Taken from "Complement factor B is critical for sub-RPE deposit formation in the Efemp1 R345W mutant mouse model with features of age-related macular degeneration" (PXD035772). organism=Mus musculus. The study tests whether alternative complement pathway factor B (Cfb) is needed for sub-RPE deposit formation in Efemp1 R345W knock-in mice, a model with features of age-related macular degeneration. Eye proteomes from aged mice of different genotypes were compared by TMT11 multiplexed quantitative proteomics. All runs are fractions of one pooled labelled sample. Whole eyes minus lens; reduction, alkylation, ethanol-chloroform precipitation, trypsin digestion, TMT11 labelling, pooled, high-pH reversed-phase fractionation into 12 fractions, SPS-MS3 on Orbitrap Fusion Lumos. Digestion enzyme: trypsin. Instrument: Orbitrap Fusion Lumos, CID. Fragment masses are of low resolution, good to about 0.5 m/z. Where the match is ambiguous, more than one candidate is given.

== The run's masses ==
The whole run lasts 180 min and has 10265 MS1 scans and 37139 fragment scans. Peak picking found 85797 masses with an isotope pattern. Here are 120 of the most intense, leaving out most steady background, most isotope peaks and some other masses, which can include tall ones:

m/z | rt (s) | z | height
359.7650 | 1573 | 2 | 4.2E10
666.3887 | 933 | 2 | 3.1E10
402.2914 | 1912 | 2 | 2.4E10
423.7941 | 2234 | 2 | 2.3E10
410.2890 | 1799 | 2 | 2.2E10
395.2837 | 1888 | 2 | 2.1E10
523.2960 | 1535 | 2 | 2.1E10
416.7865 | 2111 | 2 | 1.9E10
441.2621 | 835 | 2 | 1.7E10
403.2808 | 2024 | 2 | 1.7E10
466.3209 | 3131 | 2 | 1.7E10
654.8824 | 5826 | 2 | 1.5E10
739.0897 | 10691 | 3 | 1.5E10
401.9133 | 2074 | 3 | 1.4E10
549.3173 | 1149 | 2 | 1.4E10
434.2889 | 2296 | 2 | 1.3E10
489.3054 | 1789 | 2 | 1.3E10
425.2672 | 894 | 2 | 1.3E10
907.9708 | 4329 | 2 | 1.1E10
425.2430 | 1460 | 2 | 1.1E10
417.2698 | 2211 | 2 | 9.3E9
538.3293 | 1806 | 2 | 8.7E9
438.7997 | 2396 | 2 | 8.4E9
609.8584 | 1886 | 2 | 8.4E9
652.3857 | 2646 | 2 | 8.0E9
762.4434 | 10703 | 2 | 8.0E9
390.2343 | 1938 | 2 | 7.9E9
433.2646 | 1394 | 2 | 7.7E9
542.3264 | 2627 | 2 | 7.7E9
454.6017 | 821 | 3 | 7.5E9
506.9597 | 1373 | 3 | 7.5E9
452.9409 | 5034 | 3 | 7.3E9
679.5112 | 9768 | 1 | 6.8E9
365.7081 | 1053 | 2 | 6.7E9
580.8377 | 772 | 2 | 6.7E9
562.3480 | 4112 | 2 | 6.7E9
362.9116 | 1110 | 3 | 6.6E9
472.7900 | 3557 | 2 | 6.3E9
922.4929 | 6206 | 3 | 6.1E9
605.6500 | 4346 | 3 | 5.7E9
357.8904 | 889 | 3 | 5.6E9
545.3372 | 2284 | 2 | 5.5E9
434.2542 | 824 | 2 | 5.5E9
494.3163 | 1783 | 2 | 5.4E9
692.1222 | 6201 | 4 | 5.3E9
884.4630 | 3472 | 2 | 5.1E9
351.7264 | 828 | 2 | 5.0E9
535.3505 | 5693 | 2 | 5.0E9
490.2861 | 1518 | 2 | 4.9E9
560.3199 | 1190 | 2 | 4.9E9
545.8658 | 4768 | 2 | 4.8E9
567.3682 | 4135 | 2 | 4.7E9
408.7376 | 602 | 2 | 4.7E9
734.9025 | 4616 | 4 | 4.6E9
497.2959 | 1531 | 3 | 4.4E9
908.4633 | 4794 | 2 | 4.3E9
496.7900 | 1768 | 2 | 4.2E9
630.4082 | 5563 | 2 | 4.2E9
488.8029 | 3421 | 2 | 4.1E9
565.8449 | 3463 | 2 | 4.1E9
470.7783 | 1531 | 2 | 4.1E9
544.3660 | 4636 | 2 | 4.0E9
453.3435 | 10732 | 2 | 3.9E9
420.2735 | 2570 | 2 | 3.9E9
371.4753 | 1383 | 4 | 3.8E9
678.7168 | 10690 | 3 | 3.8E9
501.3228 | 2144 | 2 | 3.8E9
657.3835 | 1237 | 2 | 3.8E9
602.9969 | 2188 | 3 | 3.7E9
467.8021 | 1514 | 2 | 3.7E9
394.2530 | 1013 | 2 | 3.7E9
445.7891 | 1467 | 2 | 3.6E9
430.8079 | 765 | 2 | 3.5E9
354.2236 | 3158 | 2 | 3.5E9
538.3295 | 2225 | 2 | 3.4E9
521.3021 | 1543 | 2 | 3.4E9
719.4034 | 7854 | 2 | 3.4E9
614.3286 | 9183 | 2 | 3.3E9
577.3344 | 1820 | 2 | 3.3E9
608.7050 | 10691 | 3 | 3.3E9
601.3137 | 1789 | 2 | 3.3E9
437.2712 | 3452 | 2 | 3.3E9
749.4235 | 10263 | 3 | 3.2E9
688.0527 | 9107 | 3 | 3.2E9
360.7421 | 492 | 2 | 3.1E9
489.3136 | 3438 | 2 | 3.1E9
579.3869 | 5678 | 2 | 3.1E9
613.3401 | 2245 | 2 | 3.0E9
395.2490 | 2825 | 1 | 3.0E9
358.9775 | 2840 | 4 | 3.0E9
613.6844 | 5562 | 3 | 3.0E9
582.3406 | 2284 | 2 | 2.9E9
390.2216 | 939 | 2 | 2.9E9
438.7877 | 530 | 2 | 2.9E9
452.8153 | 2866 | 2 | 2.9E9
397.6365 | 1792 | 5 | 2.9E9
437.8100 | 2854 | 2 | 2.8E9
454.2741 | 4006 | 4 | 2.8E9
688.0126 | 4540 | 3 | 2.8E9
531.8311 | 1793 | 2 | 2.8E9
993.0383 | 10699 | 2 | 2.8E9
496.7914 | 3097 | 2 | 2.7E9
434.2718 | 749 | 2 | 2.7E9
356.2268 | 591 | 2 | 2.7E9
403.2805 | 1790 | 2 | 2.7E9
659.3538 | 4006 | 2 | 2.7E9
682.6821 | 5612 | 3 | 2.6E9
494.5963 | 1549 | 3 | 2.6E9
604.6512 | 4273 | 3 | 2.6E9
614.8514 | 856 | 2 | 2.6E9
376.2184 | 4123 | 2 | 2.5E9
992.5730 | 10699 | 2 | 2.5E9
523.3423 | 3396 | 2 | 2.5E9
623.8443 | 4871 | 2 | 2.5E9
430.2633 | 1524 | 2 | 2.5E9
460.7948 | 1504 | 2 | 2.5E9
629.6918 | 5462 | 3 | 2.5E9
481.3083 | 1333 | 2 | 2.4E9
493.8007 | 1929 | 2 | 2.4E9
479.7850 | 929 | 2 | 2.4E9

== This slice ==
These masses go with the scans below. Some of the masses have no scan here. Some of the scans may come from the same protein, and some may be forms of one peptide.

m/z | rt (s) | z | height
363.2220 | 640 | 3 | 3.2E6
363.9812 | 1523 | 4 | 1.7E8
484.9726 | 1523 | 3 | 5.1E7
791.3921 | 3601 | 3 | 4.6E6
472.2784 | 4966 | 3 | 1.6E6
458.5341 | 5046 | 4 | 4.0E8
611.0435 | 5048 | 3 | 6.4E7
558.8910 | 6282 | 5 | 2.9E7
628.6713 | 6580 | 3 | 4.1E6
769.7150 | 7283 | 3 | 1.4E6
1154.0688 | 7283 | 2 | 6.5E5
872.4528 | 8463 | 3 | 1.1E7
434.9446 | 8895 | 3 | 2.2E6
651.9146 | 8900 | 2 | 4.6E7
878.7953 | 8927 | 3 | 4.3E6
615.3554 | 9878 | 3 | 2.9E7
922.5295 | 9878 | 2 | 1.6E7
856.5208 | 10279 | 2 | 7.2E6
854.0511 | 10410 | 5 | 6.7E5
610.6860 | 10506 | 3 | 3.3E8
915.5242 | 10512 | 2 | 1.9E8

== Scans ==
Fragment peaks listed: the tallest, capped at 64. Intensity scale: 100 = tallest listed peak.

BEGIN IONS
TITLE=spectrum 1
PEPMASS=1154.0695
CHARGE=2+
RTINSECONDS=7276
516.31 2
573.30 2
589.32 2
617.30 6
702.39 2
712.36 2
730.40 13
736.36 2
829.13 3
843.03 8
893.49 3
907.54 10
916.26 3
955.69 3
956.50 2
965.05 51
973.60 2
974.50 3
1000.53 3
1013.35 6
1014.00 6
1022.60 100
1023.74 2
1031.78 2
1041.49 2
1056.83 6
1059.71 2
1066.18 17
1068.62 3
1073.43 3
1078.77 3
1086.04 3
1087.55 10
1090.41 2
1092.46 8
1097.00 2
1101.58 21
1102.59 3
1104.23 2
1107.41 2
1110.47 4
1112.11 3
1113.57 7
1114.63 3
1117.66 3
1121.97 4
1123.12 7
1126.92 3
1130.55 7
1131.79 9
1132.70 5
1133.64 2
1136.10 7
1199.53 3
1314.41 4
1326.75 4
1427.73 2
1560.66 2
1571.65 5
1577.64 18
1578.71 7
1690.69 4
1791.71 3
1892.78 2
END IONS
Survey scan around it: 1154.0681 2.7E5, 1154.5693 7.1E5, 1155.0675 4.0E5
Leading candidate: (+229.16)-GQTTLPFRPVTQEEDDSAS
Assignment confidence: very strong, 99%
From: Structural maintenance of chromosomes protein 6 (Smc6, Q924W5)
Peaks accounted for: 516.31 (b3) | 589.32 (a4) | 617.30 (b4) | 702.39 (a5) | 712.36 (b5-H2O) | 730.40 (b5) | 843.03 (b13^2) | 907.54 (b14^2) | 965.05 (b15^2) | 974.50 (b7) | 1022.60 (b16^2) | 1066.18 (b17^2) | 1092.46 (b18-H2O^2) | 1101.58 (b18^2) | 1113.57 (b8-NH3) | 1114.63 (b8-NH3 iso1) | 1130.55 (b8) | 1326.75 (b10) | 1427.73 (b11) | 1560.66 (y14-NH3) | 1577.64 (y14) | 1578.71 (y14 iso1) | 1690.69 (y15) | 1791.71 (y16) | 1892.78 (y17)

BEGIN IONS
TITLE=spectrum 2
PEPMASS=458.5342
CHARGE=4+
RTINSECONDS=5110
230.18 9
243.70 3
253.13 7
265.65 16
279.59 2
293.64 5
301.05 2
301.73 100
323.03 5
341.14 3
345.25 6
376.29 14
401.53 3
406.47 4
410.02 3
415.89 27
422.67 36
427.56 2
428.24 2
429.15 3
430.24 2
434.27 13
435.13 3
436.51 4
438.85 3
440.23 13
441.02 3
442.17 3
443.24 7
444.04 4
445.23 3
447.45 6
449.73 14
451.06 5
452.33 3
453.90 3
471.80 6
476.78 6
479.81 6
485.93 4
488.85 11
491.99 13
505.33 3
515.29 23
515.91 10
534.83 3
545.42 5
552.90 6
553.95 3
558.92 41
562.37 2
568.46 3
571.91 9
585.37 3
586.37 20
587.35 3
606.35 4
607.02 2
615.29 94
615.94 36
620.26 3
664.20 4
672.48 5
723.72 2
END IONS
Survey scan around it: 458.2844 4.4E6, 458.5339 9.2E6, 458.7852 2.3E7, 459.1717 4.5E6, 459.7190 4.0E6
Leading candidate: (+229.16)-RTDSLSSLRPIK(+229.16)
Assignment confidence: very strong, 99%
From: Beta-crystallin B2 (Crybb2, P62696)
Peaks accounted for: 301.73 (b3^2) | 376.29 (y1) | 488.85 (b7^2) | 515.29 (y7^2) | 571.91 (y8^2) | 586.37 (y3) | 587.35 (y3 iso1) | 615.29 (y9^2)

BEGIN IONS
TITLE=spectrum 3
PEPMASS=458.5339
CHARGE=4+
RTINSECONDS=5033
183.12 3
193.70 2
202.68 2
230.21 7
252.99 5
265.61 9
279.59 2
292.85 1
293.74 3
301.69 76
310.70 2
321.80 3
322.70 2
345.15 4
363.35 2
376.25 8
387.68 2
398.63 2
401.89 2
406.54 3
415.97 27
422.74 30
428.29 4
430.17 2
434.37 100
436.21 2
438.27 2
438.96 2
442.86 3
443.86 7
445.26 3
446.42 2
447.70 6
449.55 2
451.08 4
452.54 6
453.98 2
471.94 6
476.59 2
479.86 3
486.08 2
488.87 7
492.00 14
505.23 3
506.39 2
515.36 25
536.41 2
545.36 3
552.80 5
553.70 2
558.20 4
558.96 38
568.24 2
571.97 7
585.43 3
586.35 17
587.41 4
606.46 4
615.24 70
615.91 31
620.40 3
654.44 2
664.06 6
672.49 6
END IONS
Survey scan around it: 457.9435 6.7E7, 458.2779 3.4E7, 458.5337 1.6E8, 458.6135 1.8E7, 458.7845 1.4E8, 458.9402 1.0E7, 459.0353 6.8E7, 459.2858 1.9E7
The same precursor as scan 2. Recurring here: scan 2's b3^2, y1, y3, y7^2 and y9^2.
Leading candidate: (+229.16)-RTDSLSSLRPIK(+229.16)
Assignment confidence: very strong, 99%
From: Beta-crystallin B2 (Crybb2, P62696)
Peaks accounted for: 301.69 (b3^2) | 376.25 (y1) | 415.97 (b9^3) | 515.36 (y7^2) | 586.35 (y3) | 587.41 (y3 iso1) | 615.24 (y9^2)

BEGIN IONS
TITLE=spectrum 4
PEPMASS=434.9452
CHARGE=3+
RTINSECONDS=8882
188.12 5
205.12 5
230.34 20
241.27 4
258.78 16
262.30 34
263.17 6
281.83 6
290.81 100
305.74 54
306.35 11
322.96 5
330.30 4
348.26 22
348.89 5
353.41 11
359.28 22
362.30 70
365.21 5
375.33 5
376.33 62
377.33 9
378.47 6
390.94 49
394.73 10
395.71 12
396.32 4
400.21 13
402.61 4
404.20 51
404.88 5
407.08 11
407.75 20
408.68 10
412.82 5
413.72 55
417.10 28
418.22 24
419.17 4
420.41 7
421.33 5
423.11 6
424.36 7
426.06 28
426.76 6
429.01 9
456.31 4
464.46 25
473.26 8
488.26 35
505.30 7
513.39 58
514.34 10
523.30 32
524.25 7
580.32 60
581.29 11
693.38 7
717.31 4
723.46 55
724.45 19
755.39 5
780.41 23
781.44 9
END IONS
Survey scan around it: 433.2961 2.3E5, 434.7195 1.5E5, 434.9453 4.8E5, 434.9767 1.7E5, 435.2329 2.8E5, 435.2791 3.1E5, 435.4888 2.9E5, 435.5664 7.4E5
Leading candidate: (+229.16)-LLGPLGM(+15.99)K(+229.16)
Assignment confidence: very strong, 99%
From: Glycogen debranching enzyme (Agl, F8VPN4)
Peaks accounted for: 262.30 (y2^2) | 290.81 (y3^2) | 305.74 (b4^2) | 353.41 (b5-H2O^2) | 359.28 (y1-NH3) | 362.30 (b5^2) | 376.33 (y1) | 377.33 (y1 iso1) | 390.94 (b6^2) | 395.71 (y5^2) | 424.36 (y6^2) | 429.01 (p-H2O^3) | 456.31 (b2) | 464.46 (b7^2) | 505.30 (y2-H2O) | 513.39 (b3) | 514.34 (b3 iso1) | 523.30 (y2) | 524.25 (y2 iso1) | 580.32 (y3) | 581.29 (y3 iso1) | 693.38 (y4) | 723.46 (b5) | 724.45 (b5 iso1) | 780.41 (b6) | 781.44 (b6 iso1)

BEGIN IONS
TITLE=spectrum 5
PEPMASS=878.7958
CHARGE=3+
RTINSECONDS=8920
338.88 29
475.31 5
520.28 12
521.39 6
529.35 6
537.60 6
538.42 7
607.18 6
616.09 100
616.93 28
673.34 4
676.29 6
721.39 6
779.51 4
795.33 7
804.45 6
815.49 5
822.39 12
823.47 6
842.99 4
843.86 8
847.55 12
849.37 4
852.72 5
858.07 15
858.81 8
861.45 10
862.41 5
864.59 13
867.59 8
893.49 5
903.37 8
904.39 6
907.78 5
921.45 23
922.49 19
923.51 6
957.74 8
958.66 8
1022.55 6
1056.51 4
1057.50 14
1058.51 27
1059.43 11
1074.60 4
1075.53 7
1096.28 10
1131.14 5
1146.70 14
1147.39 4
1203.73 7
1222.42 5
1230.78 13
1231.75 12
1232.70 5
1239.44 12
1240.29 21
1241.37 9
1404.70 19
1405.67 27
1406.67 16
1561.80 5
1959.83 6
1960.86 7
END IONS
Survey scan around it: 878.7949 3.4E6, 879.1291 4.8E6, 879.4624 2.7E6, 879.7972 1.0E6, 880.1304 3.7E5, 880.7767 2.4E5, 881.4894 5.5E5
Leading candidate: (+229.16)-NTFETVPVTADGVPVSDRPFTR
Assignment confidence: strong, 90%
From: Disco-interacting protein 2 homolog A (Dip2a, Q8BWT5)
Peaks accounted for: 338.88 (y5^2) | 520.28 (y4) | 616.09 (y11^2) | 673.34 (y12^2) | 676.29 (y5) | 721.39 (b4) | 804.45 (b5-H2O) | 822.39 (b5) | 823.47 (b5 iso1) | 861.45 (y7-NH3) | 862.41 (y7-NH3 iso1) | 893.49 (a6) | 903.37 (b6-H2O) | 921.45 (b6) | 957.74 (y18^2) | 1056.51 (y9-H2O) | 1057.50 (y9-NH3) | 1058.51 (b18^2) | 1074.60 (y9) | 1230.78 (b21^2 or y11) | 1404.70 (b11)

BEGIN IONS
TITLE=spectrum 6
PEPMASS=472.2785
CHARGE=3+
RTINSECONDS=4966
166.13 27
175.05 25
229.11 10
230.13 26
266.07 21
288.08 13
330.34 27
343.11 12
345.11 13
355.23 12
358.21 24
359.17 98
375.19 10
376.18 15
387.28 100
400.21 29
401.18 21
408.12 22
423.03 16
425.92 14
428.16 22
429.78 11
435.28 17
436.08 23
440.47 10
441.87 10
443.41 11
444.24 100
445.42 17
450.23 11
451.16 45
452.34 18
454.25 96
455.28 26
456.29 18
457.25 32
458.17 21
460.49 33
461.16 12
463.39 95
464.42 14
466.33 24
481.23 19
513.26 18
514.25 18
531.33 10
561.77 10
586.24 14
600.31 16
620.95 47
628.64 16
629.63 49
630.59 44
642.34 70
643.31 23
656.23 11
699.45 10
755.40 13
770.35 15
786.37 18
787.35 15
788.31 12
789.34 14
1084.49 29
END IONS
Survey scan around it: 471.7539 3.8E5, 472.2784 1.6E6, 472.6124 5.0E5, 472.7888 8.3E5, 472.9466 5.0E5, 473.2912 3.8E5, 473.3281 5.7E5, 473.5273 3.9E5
Leading candidate: (+229.16)-AVLELEAERR
Assignment confidence: very strong, 99%
From: Helicase-like transcription factor (Hltf, Q6PCN7)
Peaks accounted for: 166.13 (y2^2) | 175.05 (y1) | 266.07 (y4^2) | 387.28 (y6^2) | 400.21 (b2) | 466.33 (p-H2O^3) | 513.26 (b3) | 531.33 (y4) | 620.95 (b9^2) | 642.34 (b4) | 643.31 (b4 iso1) | 755.40 (b5) | 1084.49 (b8)

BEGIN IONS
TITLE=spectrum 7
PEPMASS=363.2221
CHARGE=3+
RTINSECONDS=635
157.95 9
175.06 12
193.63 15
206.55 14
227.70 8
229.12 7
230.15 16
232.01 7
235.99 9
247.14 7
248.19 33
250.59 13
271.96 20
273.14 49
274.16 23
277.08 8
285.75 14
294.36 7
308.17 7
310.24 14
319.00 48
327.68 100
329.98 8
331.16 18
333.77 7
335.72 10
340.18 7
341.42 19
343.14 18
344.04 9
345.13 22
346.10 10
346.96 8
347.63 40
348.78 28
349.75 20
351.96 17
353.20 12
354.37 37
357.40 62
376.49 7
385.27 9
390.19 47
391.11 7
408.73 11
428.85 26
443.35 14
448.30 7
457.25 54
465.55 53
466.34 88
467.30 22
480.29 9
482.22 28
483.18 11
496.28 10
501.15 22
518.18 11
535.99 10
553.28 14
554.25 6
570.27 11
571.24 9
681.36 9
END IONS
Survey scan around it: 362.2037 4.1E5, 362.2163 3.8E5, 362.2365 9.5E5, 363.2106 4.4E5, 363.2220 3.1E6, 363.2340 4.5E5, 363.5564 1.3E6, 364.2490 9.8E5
Leading candidate: (+229.16)-RIAQASGR
Assignment confidence: very strong, 99%
From: Disco-interacting protein 2 homolog A (Dip2a, Q8BWT5)
Peaks accounted for: 175.06 (y1) | 193.63 (b1^2) | 232.01 (y2) | 285.75 (b3^2) | 319.00 (y3) | 351.96 (y7^2) | 357.40 (p-H2O^3) | 385.27 (b5^2) | 390.19 (y4) | 391.11 (y4 iso1) | 428.85 (b6^2) | 448.30 (b7-H2O^2) | 457.25 (b7^2) | 518.18 (y5) | 570.27 (b3)

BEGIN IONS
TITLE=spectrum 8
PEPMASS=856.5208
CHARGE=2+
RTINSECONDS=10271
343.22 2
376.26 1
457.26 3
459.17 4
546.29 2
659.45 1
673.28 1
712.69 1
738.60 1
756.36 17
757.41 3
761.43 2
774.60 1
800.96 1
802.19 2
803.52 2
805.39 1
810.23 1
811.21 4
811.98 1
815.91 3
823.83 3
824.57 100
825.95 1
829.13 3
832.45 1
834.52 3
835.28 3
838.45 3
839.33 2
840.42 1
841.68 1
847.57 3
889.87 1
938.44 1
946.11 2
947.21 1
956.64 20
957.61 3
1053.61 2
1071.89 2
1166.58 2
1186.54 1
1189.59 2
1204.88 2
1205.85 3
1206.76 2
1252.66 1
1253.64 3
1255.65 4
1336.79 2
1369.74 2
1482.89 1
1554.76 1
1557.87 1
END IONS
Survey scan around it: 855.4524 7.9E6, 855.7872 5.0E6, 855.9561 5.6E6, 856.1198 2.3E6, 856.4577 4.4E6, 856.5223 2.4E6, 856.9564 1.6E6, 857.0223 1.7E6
Leading candidate: (+229.16)-LNPSDPSLIGLK(+229.16)
Assignment confidence: very strong, 99%
From: Probable ATP-dependent RNA helicase DDX20 (Ddx20, Q9JJY4)
Peaks accounted for: 376.26 (y1) | 457.26 (b2) | 546.29 (y3) | 659.45 (y4) | 756.36 (b5) | 757.41 (b5 iso1) | 847.57 (p-H2O^2) | 956.64 (y7) | 957.61 (y7 iso1) | 1166.58 (b9) | 1255.65 (y10) | 1369.74 (y11)

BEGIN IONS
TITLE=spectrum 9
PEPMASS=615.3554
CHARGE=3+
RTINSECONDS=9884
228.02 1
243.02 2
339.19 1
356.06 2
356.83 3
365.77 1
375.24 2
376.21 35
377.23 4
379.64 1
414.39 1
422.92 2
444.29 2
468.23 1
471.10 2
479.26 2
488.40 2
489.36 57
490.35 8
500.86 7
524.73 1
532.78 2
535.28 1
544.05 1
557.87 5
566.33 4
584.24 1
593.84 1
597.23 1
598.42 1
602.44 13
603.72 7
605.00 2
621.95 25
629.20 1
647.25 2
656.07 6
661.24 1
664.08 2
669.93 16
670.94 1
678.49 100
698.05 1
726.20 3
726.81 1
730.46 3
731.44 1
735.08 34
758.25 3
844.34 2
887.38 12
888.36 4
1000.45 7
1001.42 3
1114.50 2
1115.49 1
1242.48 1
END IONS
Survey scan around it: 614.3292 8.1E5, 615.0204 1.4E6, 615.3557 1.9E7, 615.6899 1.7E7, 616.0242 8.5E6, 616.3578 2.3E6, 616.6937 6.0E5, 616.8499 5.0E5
Leading candidate: (+229.16)-VANDEELNQLLK(+229.16)
Assignment confidence: very strong, 99%
From: Core histone macro-H2A.1 (Macroh2a1, Q9QZQ8) (or a close relative)
Peaks accounted for: 376.21 (y1) | 377.23 (y1 iso1) | 422.92 (y5^2) | 444.29 (b6^2) | 489.36 (y2) | 490.35 (y2 iso1) | 500.86 (b7^2) | 557.87 (b8^2) | 602.44 (y3) | 621.95 (b9^2) | 678.49 (b10^2) | 730.46 (y4) | 731.44 (y4 iso1) | 735.08 (b11^2) | 887.38 (b6) | 888.36 (b6 iso1) | 1000.45 (b7) | 1001.42 (b7 iso1) | 1114.50 (b8) | 1115.49 (b8 iso1)

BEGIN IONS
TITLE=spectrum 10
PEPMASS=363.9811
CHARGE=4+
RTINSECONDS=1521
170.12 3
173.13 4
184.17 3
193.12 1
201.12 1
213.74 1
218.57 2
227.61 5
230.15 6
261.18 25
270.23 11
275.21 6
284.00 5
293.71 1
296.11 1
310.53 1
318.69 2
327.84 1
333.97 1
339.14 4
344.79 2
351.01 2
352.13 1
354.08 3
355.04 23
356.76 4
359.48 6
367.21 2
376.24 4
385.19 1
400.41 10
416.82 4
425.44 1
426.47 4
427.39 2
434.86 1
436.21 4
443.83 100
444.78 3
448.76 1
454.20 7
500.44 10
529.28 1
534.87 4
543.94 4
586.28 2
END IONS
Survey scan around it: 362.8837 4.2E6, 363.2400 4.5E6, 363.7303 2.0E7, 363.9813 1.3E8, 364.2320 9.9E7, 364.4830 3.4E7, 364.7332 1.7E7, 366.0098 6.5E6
Leading candidate: (+229.16)-HSLSGRPLK(+229.16)
Assignment confidence: strong, 95%
From: Heterogeneous nuclear ribonucleoprotein M (Hnrnpm, Q9D0E1)
Peaks accounted for: 339.14 (a1) | 367.21 (b1) | 376.24 (y1) | 400.41 (y5^2) | 436.21 (b2-H2O) | 443.83 (y6^2) | 454.20 (b2) | 500.44 (y7^2) | 543.94 (y8^2)

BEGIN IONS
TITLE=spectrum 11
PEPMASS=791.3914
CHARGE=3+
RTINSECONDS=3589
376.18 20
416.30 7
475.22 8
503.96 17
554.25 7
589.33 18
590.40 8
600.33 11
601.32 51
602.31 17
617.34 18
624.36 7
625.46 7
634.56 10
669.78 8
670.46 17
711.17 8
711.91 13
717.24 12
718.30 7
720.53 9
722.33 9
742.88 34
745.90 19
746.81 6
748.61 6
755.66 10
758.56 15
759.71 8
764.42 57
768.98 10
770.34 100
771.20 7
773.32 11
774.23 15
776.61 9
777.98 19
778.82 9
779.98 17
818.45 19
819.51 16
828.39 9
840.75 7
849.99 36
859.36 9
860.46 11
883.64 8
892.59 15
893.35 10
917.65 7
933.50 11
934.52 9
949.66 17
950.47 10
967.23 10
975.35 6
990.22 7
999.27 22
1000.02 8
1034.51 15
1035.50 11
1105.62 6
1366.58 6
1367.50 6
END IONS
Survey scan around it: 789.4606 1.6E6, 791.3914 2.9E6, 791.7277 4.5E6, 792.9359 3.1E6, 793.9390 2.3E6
Leading candidate: (+229.16)-EIYSHM(+15.99)TC(+57.02)ATDTQNVK(+229.16)
Assignment confidence: very strong, 99%
From: Guanine nucleotide-binding protein G(t) subunit alpha-1 (Gnat1, P20612) (or a close relative)
Peaks accounted for: 376.18 (y1) | 475.22 (y2) | 503.96 (b6^2) | 554.25 (b7^2) | 589.33 (y3) | 590.40 (y3 iso1) | 617.34 (b3-H2O) | 624.36 (y9-H2O^2) | 634.56 (b8^2 or y14^3) | 669.78 (b9^2) | 720.53 (b10^2) | 722.33 (b4) | 768.98 (b11-H2O^2) | 777.98 (b11^2) | 818.45 (y5) | 828.39 (b12^2) | 859.36 (b5) | 860.46 (y13-H2O^2) | 892.59 (b13^2) | 933.50 (y6) | 949.66 (b14^2) | 1034.51 (y7) | 1035.50 (y7 iso1) | 1105.62 (y8) | 1366.58 (y10) | 1367.50 (y10 iso1)

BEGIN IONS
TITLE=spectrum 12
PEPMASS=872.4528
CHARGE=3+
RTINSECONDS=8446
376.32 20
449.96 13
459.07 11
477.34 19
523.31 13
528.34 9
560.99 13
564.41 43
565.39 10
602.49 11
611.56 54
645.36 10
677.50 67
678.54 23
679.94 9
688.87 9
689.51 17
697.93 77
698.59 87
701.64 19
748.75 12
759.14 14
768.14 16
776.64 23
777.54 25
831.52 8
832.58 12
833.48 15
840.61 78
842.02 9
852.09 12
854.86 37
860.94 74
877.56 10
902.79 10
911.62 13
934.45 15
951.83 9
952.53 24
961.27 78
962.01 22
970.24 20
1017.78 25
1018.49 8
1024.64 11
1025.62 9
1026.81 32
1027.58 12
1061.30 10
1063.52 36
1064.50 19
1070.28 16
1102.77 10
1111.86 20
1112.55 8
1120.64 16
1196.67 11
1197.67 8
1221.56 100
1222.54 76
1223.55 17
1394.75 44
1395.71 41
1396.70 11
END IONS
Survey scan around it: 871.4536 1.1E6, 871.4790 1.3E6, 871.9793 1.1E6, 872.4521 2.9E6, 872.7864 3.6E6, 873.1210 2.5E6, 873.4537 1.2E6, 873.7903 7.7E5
Leading candidate: (+229.16)-AASADSTTEGTPTDGFTVLSTK(+229.16)
Assignment confidence: very strong, 99%
From: Core histone macro-H2A.1 (Macroh2a1, Q9QZQ8)
Peaks accounted for: 376.32 (y1) | 477.34 (y2) | 564.41 (y3) | 565.39 (y3 iso1) | 602.49 (b11-H2O^2) | 611.56 (b11^2) | 645.36 (b5) | 677.50 (y4) | 678.54 (y4 iso1) | 697.93 (y11^2) | 748.75 (y12^2) | 759.14 (b14-H2O^2) | 768.14 (b14^2 or y13-H2O^2) | 776.64 (y5) | 833.48 (b7) | 860.94 (b16-H2O^2) | 877.56 (y6) | 911.62 (b17-H2O^2) | 934.45 (b8) | 961.27 (b18-H2O^2) | 970.24 (b18^2) | 1017.78 (b19-H2O^2) | 1024.64 (y7) | 1025.62 (y7 iso1) | 1026.81 (b19^2) | 1061.30 (b20-H2O^2) | 1063.52 (b9) | 1064.50 (b9 iso1) | 1070.28 (b20^2 or y19-H2O^2) | 1120.64 (b10 or b21^2) | 1196.67 (y9) | 1197.67 (y9 iso1) | 1221.56 (b11) | 1222.54 (b11 iso1) | 1394.75 (y11) | 1395.71 (y11 iso1)

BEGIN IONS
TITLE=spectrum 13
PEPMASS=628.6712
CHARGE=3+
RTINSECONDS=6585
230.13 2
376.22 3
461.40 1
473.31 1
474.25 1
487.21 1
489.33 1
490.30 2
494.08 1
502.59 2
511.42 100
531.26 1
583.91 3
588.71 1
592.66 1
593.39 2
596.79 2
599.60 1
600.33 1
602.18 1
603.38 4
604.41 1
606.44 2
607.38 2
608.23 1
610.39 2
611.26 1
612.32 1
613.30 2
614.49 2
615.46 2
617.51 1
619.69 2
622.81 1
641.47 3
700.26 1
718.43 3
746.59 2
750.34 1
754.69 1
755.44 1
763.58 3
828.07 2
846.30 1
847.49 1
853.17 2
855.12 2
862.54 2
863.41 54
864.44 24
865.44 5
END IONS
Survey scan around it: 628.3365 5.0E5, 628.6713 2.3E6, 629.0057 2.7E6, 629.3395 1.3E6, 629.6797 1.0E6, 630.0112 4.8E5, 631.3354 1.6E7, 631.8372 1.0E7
Leading candidate: (+229.16)-EQFNDFRDLNK(+229.16)
Assignment confidence: very strong, 99%
From: Reticulocalbin-1 (Rcn1, Q05186)
Peaks accounted for: 376.22 (y1) | 490.30 (y2) | 511.42 (y6^2) | 583.91 (b7^2) | 603.38 (y3) | 604.41 (y3 iso1) | 641.47 (b8^2) | 718.43 (y4) | 763.58 (y10^2) | 863.41 (b5) | 864.44 (b5 iso1)

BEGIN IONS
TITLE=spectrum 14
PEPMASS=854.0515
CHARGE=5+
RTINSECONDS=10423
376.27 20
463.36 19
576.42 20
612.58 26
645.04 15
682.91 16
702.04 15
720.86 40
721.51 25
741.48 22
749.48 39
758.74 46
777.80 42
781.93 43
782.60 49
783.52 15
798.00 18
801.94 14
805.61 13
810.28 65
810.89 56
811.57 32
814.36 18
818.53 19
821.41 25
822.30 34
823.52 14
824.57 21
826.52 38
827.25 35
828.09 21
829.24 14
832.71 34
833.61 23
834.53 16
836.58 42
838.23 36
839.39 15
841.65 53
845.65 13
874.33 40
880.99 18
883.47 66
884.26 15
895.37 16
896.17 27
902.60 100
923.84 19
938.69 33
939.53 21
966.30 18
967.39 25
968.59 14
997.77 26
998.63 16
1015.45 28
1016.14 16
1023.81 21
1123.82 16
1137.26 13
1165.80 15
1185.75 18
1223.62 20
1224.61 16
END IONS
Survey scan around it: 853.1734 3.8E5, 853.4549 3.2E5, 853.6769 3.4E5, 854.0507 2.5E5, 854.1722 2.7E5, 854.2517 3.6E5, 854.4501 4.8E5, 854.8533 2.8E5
Leading candidate: (+229.16)-GDFFPPERPQQLPHGLGGIGM(+15.99)GLGPGGQPIDANHLSK(+229.16)
Assignment confidence: very strong, 99%
From: Heterogeneous nuclear ribonucleoprotein M (Hnrnpm, Q9D0E1)
Peaks accounted for: 376.27 (y1) | 463.36 (y2) | 576.42 (y3) | 612.58 (y9^2) | 720.86 (b18^3) | 758.74 (b19^3) | 777.80 (b20^3) | 781.93 (y13^2) | 798.00 (y23^3) | 821.41 (b12^2) | 826.52 (b21^3) | 827.25 (y5) | 828.09 (y5 iso1) | 845.65 (b22^3) | 883.47 (b23^3) | 938.69 (b14^2) | 997.77 (y18^2) | 1015.45 (b28^3) | 1023.81 (b16^2) | 1123.82 (b31^3) | 1137.26 (b19^2) | 1165.80 (b20^2) | 1223.62 (y9) | 1224.61 (y9 iso1)

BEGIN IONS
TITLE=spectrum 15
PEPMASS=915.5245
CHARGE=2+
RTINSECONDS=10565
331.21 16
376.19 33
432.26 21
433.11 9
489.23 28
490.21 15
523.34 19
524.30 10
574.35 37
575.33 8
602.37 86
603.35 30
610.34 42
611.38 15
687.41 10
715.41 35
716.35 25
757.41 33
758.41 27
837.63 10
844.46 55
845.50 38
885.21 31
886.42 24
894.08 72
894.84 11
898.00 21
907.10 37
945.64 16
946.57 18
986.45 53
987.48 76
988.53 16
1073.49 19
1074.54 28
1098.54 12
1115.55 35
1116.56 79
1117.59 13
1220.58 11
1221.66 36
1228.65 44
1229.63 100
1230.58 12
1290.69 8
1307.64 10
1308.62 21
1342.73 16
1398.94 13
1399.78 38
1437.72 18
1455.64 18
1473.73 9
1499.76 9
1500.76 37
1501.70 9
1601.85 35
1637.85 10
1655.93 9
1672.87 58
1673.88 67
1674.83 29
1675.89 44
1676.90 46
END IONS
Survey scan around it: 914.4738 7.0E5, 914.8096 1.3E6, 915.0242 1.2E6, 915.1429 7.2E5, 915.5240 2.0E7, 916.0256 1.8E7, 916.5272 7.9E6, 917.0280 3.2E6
Leading candidate: (+229.16)-TTGIIETQFSFK(+229.16)
Assignment confidence: very strong, 99%
From: Guanine nucleotide-binding protein G(t) subunit alpha-1 (Gnat1, P20612) (or a close relative)
Peaks accounted for: 331.21 (b1) | 376.19 (y1) | 432.26 (b2) | 489.23 (b3) | 523.34 (y2) | 574.35 (a4) | 602.37 (b4) | 603.35 (b4 iso1) | 610.34 (y3) | 611.38 (y3 iso1) | 687.41 (a5) | 715.41 (b5) | 757.41 (y4) | 844.46 (b6) | 845.50 (b6 iso1) | 945.64 (b7) | 986.45 (y6) | 1073.49 (b8) | 1098.54 (y7-NH3) | 1115.55 (y7) | 1220.58 (b9) | 1228.65 (y8) | 1290.69 (b10-NH3) | 1307.64 (b10) | 1398.94 (y10) | 1437.72 (b11-NH3) | 1499.76 (y11)

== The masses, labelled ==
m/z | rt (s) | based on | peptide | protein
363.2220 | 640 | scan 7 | (+229.16)-RIAQASGR | Dip2a
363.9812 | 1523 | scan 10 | (+229.16)-HSLSGRPLK(+229.16) | Hnrnpm
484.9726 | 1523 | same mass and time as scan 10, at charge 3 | (+229.16)-HSLSGRPLK(+229.16) | Hnrnpm
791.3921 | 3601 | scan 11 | (+229.16)-EIYSHM(+15.99)TC(+57.02)ATDTQNVK(+229.16) | Gnat1 (or a close relative)
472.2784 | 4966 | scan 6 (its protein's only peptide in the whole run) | (+229.16)-AVLELEAERR | Hltf (rests on one peptide)
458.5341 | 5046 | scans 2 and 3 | (+229.16)-RTDSLSSLRPIK(+229.16) | Crybb2
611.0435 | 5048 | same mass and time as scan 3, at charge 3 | (+229.16)-RTDSLSSLRPIK(+229.16) | Crybb2
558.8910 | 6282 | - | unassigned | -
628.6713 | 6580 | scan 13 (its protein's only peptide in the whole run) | (+229.16)-EQFNDFRDLNK(+229.16) | Rcn1 (rests on one peptide)
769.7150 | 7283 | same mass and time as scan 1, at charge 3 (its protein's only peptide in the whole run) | (+229.16)-GQTTLPFRPVTQEEDDSAS | Smc6 (rests on one peptide)
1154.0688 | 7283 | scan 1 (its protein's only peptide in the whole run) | (+229.16)-GQTTLPFRPVTQEEDDSAS | Smc6 (rests on one peptide)
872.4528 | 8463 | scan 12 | (+229.16)-AASADSTTEGTPTDGFTVLSTK(+229.16) | Macroh2a1
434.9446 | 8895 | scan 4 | (+229.16)-LLGPLGM(+15.99)K(+229.16) | Agl
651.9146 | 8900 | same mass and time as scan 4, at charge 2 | (+229.16)-LLGPLGM(+15.99)K(+229.16) | Agl
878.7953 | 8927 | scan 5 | (+229.16)-NTFETVPVTADGVPVSDRPFTR | Dip2a
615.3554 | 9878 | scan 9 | (+229.16)-VANDEELNQLLK(+229.16) | Macroh2a1 (or a close relative)
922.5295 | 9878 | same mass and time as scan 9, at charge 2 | (+229.16)-VANDEELNQLLK(+229.16) | Macroh2a1 (or a close relative)
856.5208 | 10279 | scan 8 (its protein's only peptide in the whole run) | (+229.16)-LNPSDPSLIGLK(+229.16) | Ddx20 (rests on one peptide)
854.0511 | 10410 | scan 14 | (+229.16)-GDFFPPERPQQLPHGLGGIGM(+15.99)GLGPGGQPIDANHLSK(+229.16) | Hnrnpm
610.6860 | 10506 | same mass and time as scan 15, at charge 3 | (+229.16)-TTGIIETQFSFK(+229.16) | Gnat1 (or a close relative)
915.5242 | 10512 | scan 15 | (+229.16)-TTGIIETQFSFK(+229.16) | Gnat1 (or a close relative)

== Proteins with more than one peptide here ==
- Scans 5 and 7: 2 peptides of Disco-interacting protein 2 homolog A (Dip2a, Q8BWT5). These scans cover residues 720-741 and 915-922 of its 1523 residues.
- Scans 9 and 12: 2 peptides of Core histone macro-H2A.1 (Macroh2a1, Q9QZQ8). These scans cover residues 85-96 and 168-189 of its 369 residues. 1 of the peptides could also come from a close relative.
- Scans 10 and 14: 2 peptides of Heterogeneous nuclear ribonucleoprotein M (Hnrnpm, Q9D0E1). These scans cover residues 134-142 and 285-321 of its 729 residues.
- Scans 11 and 15: 2 peptides of Guanine nucleotide-binding protein G(t) subunit alpha-1 (Gnat1, P20612). These scans cover residues 177-188 and 314-329 of its 350 residues. Each could also come from a close relative.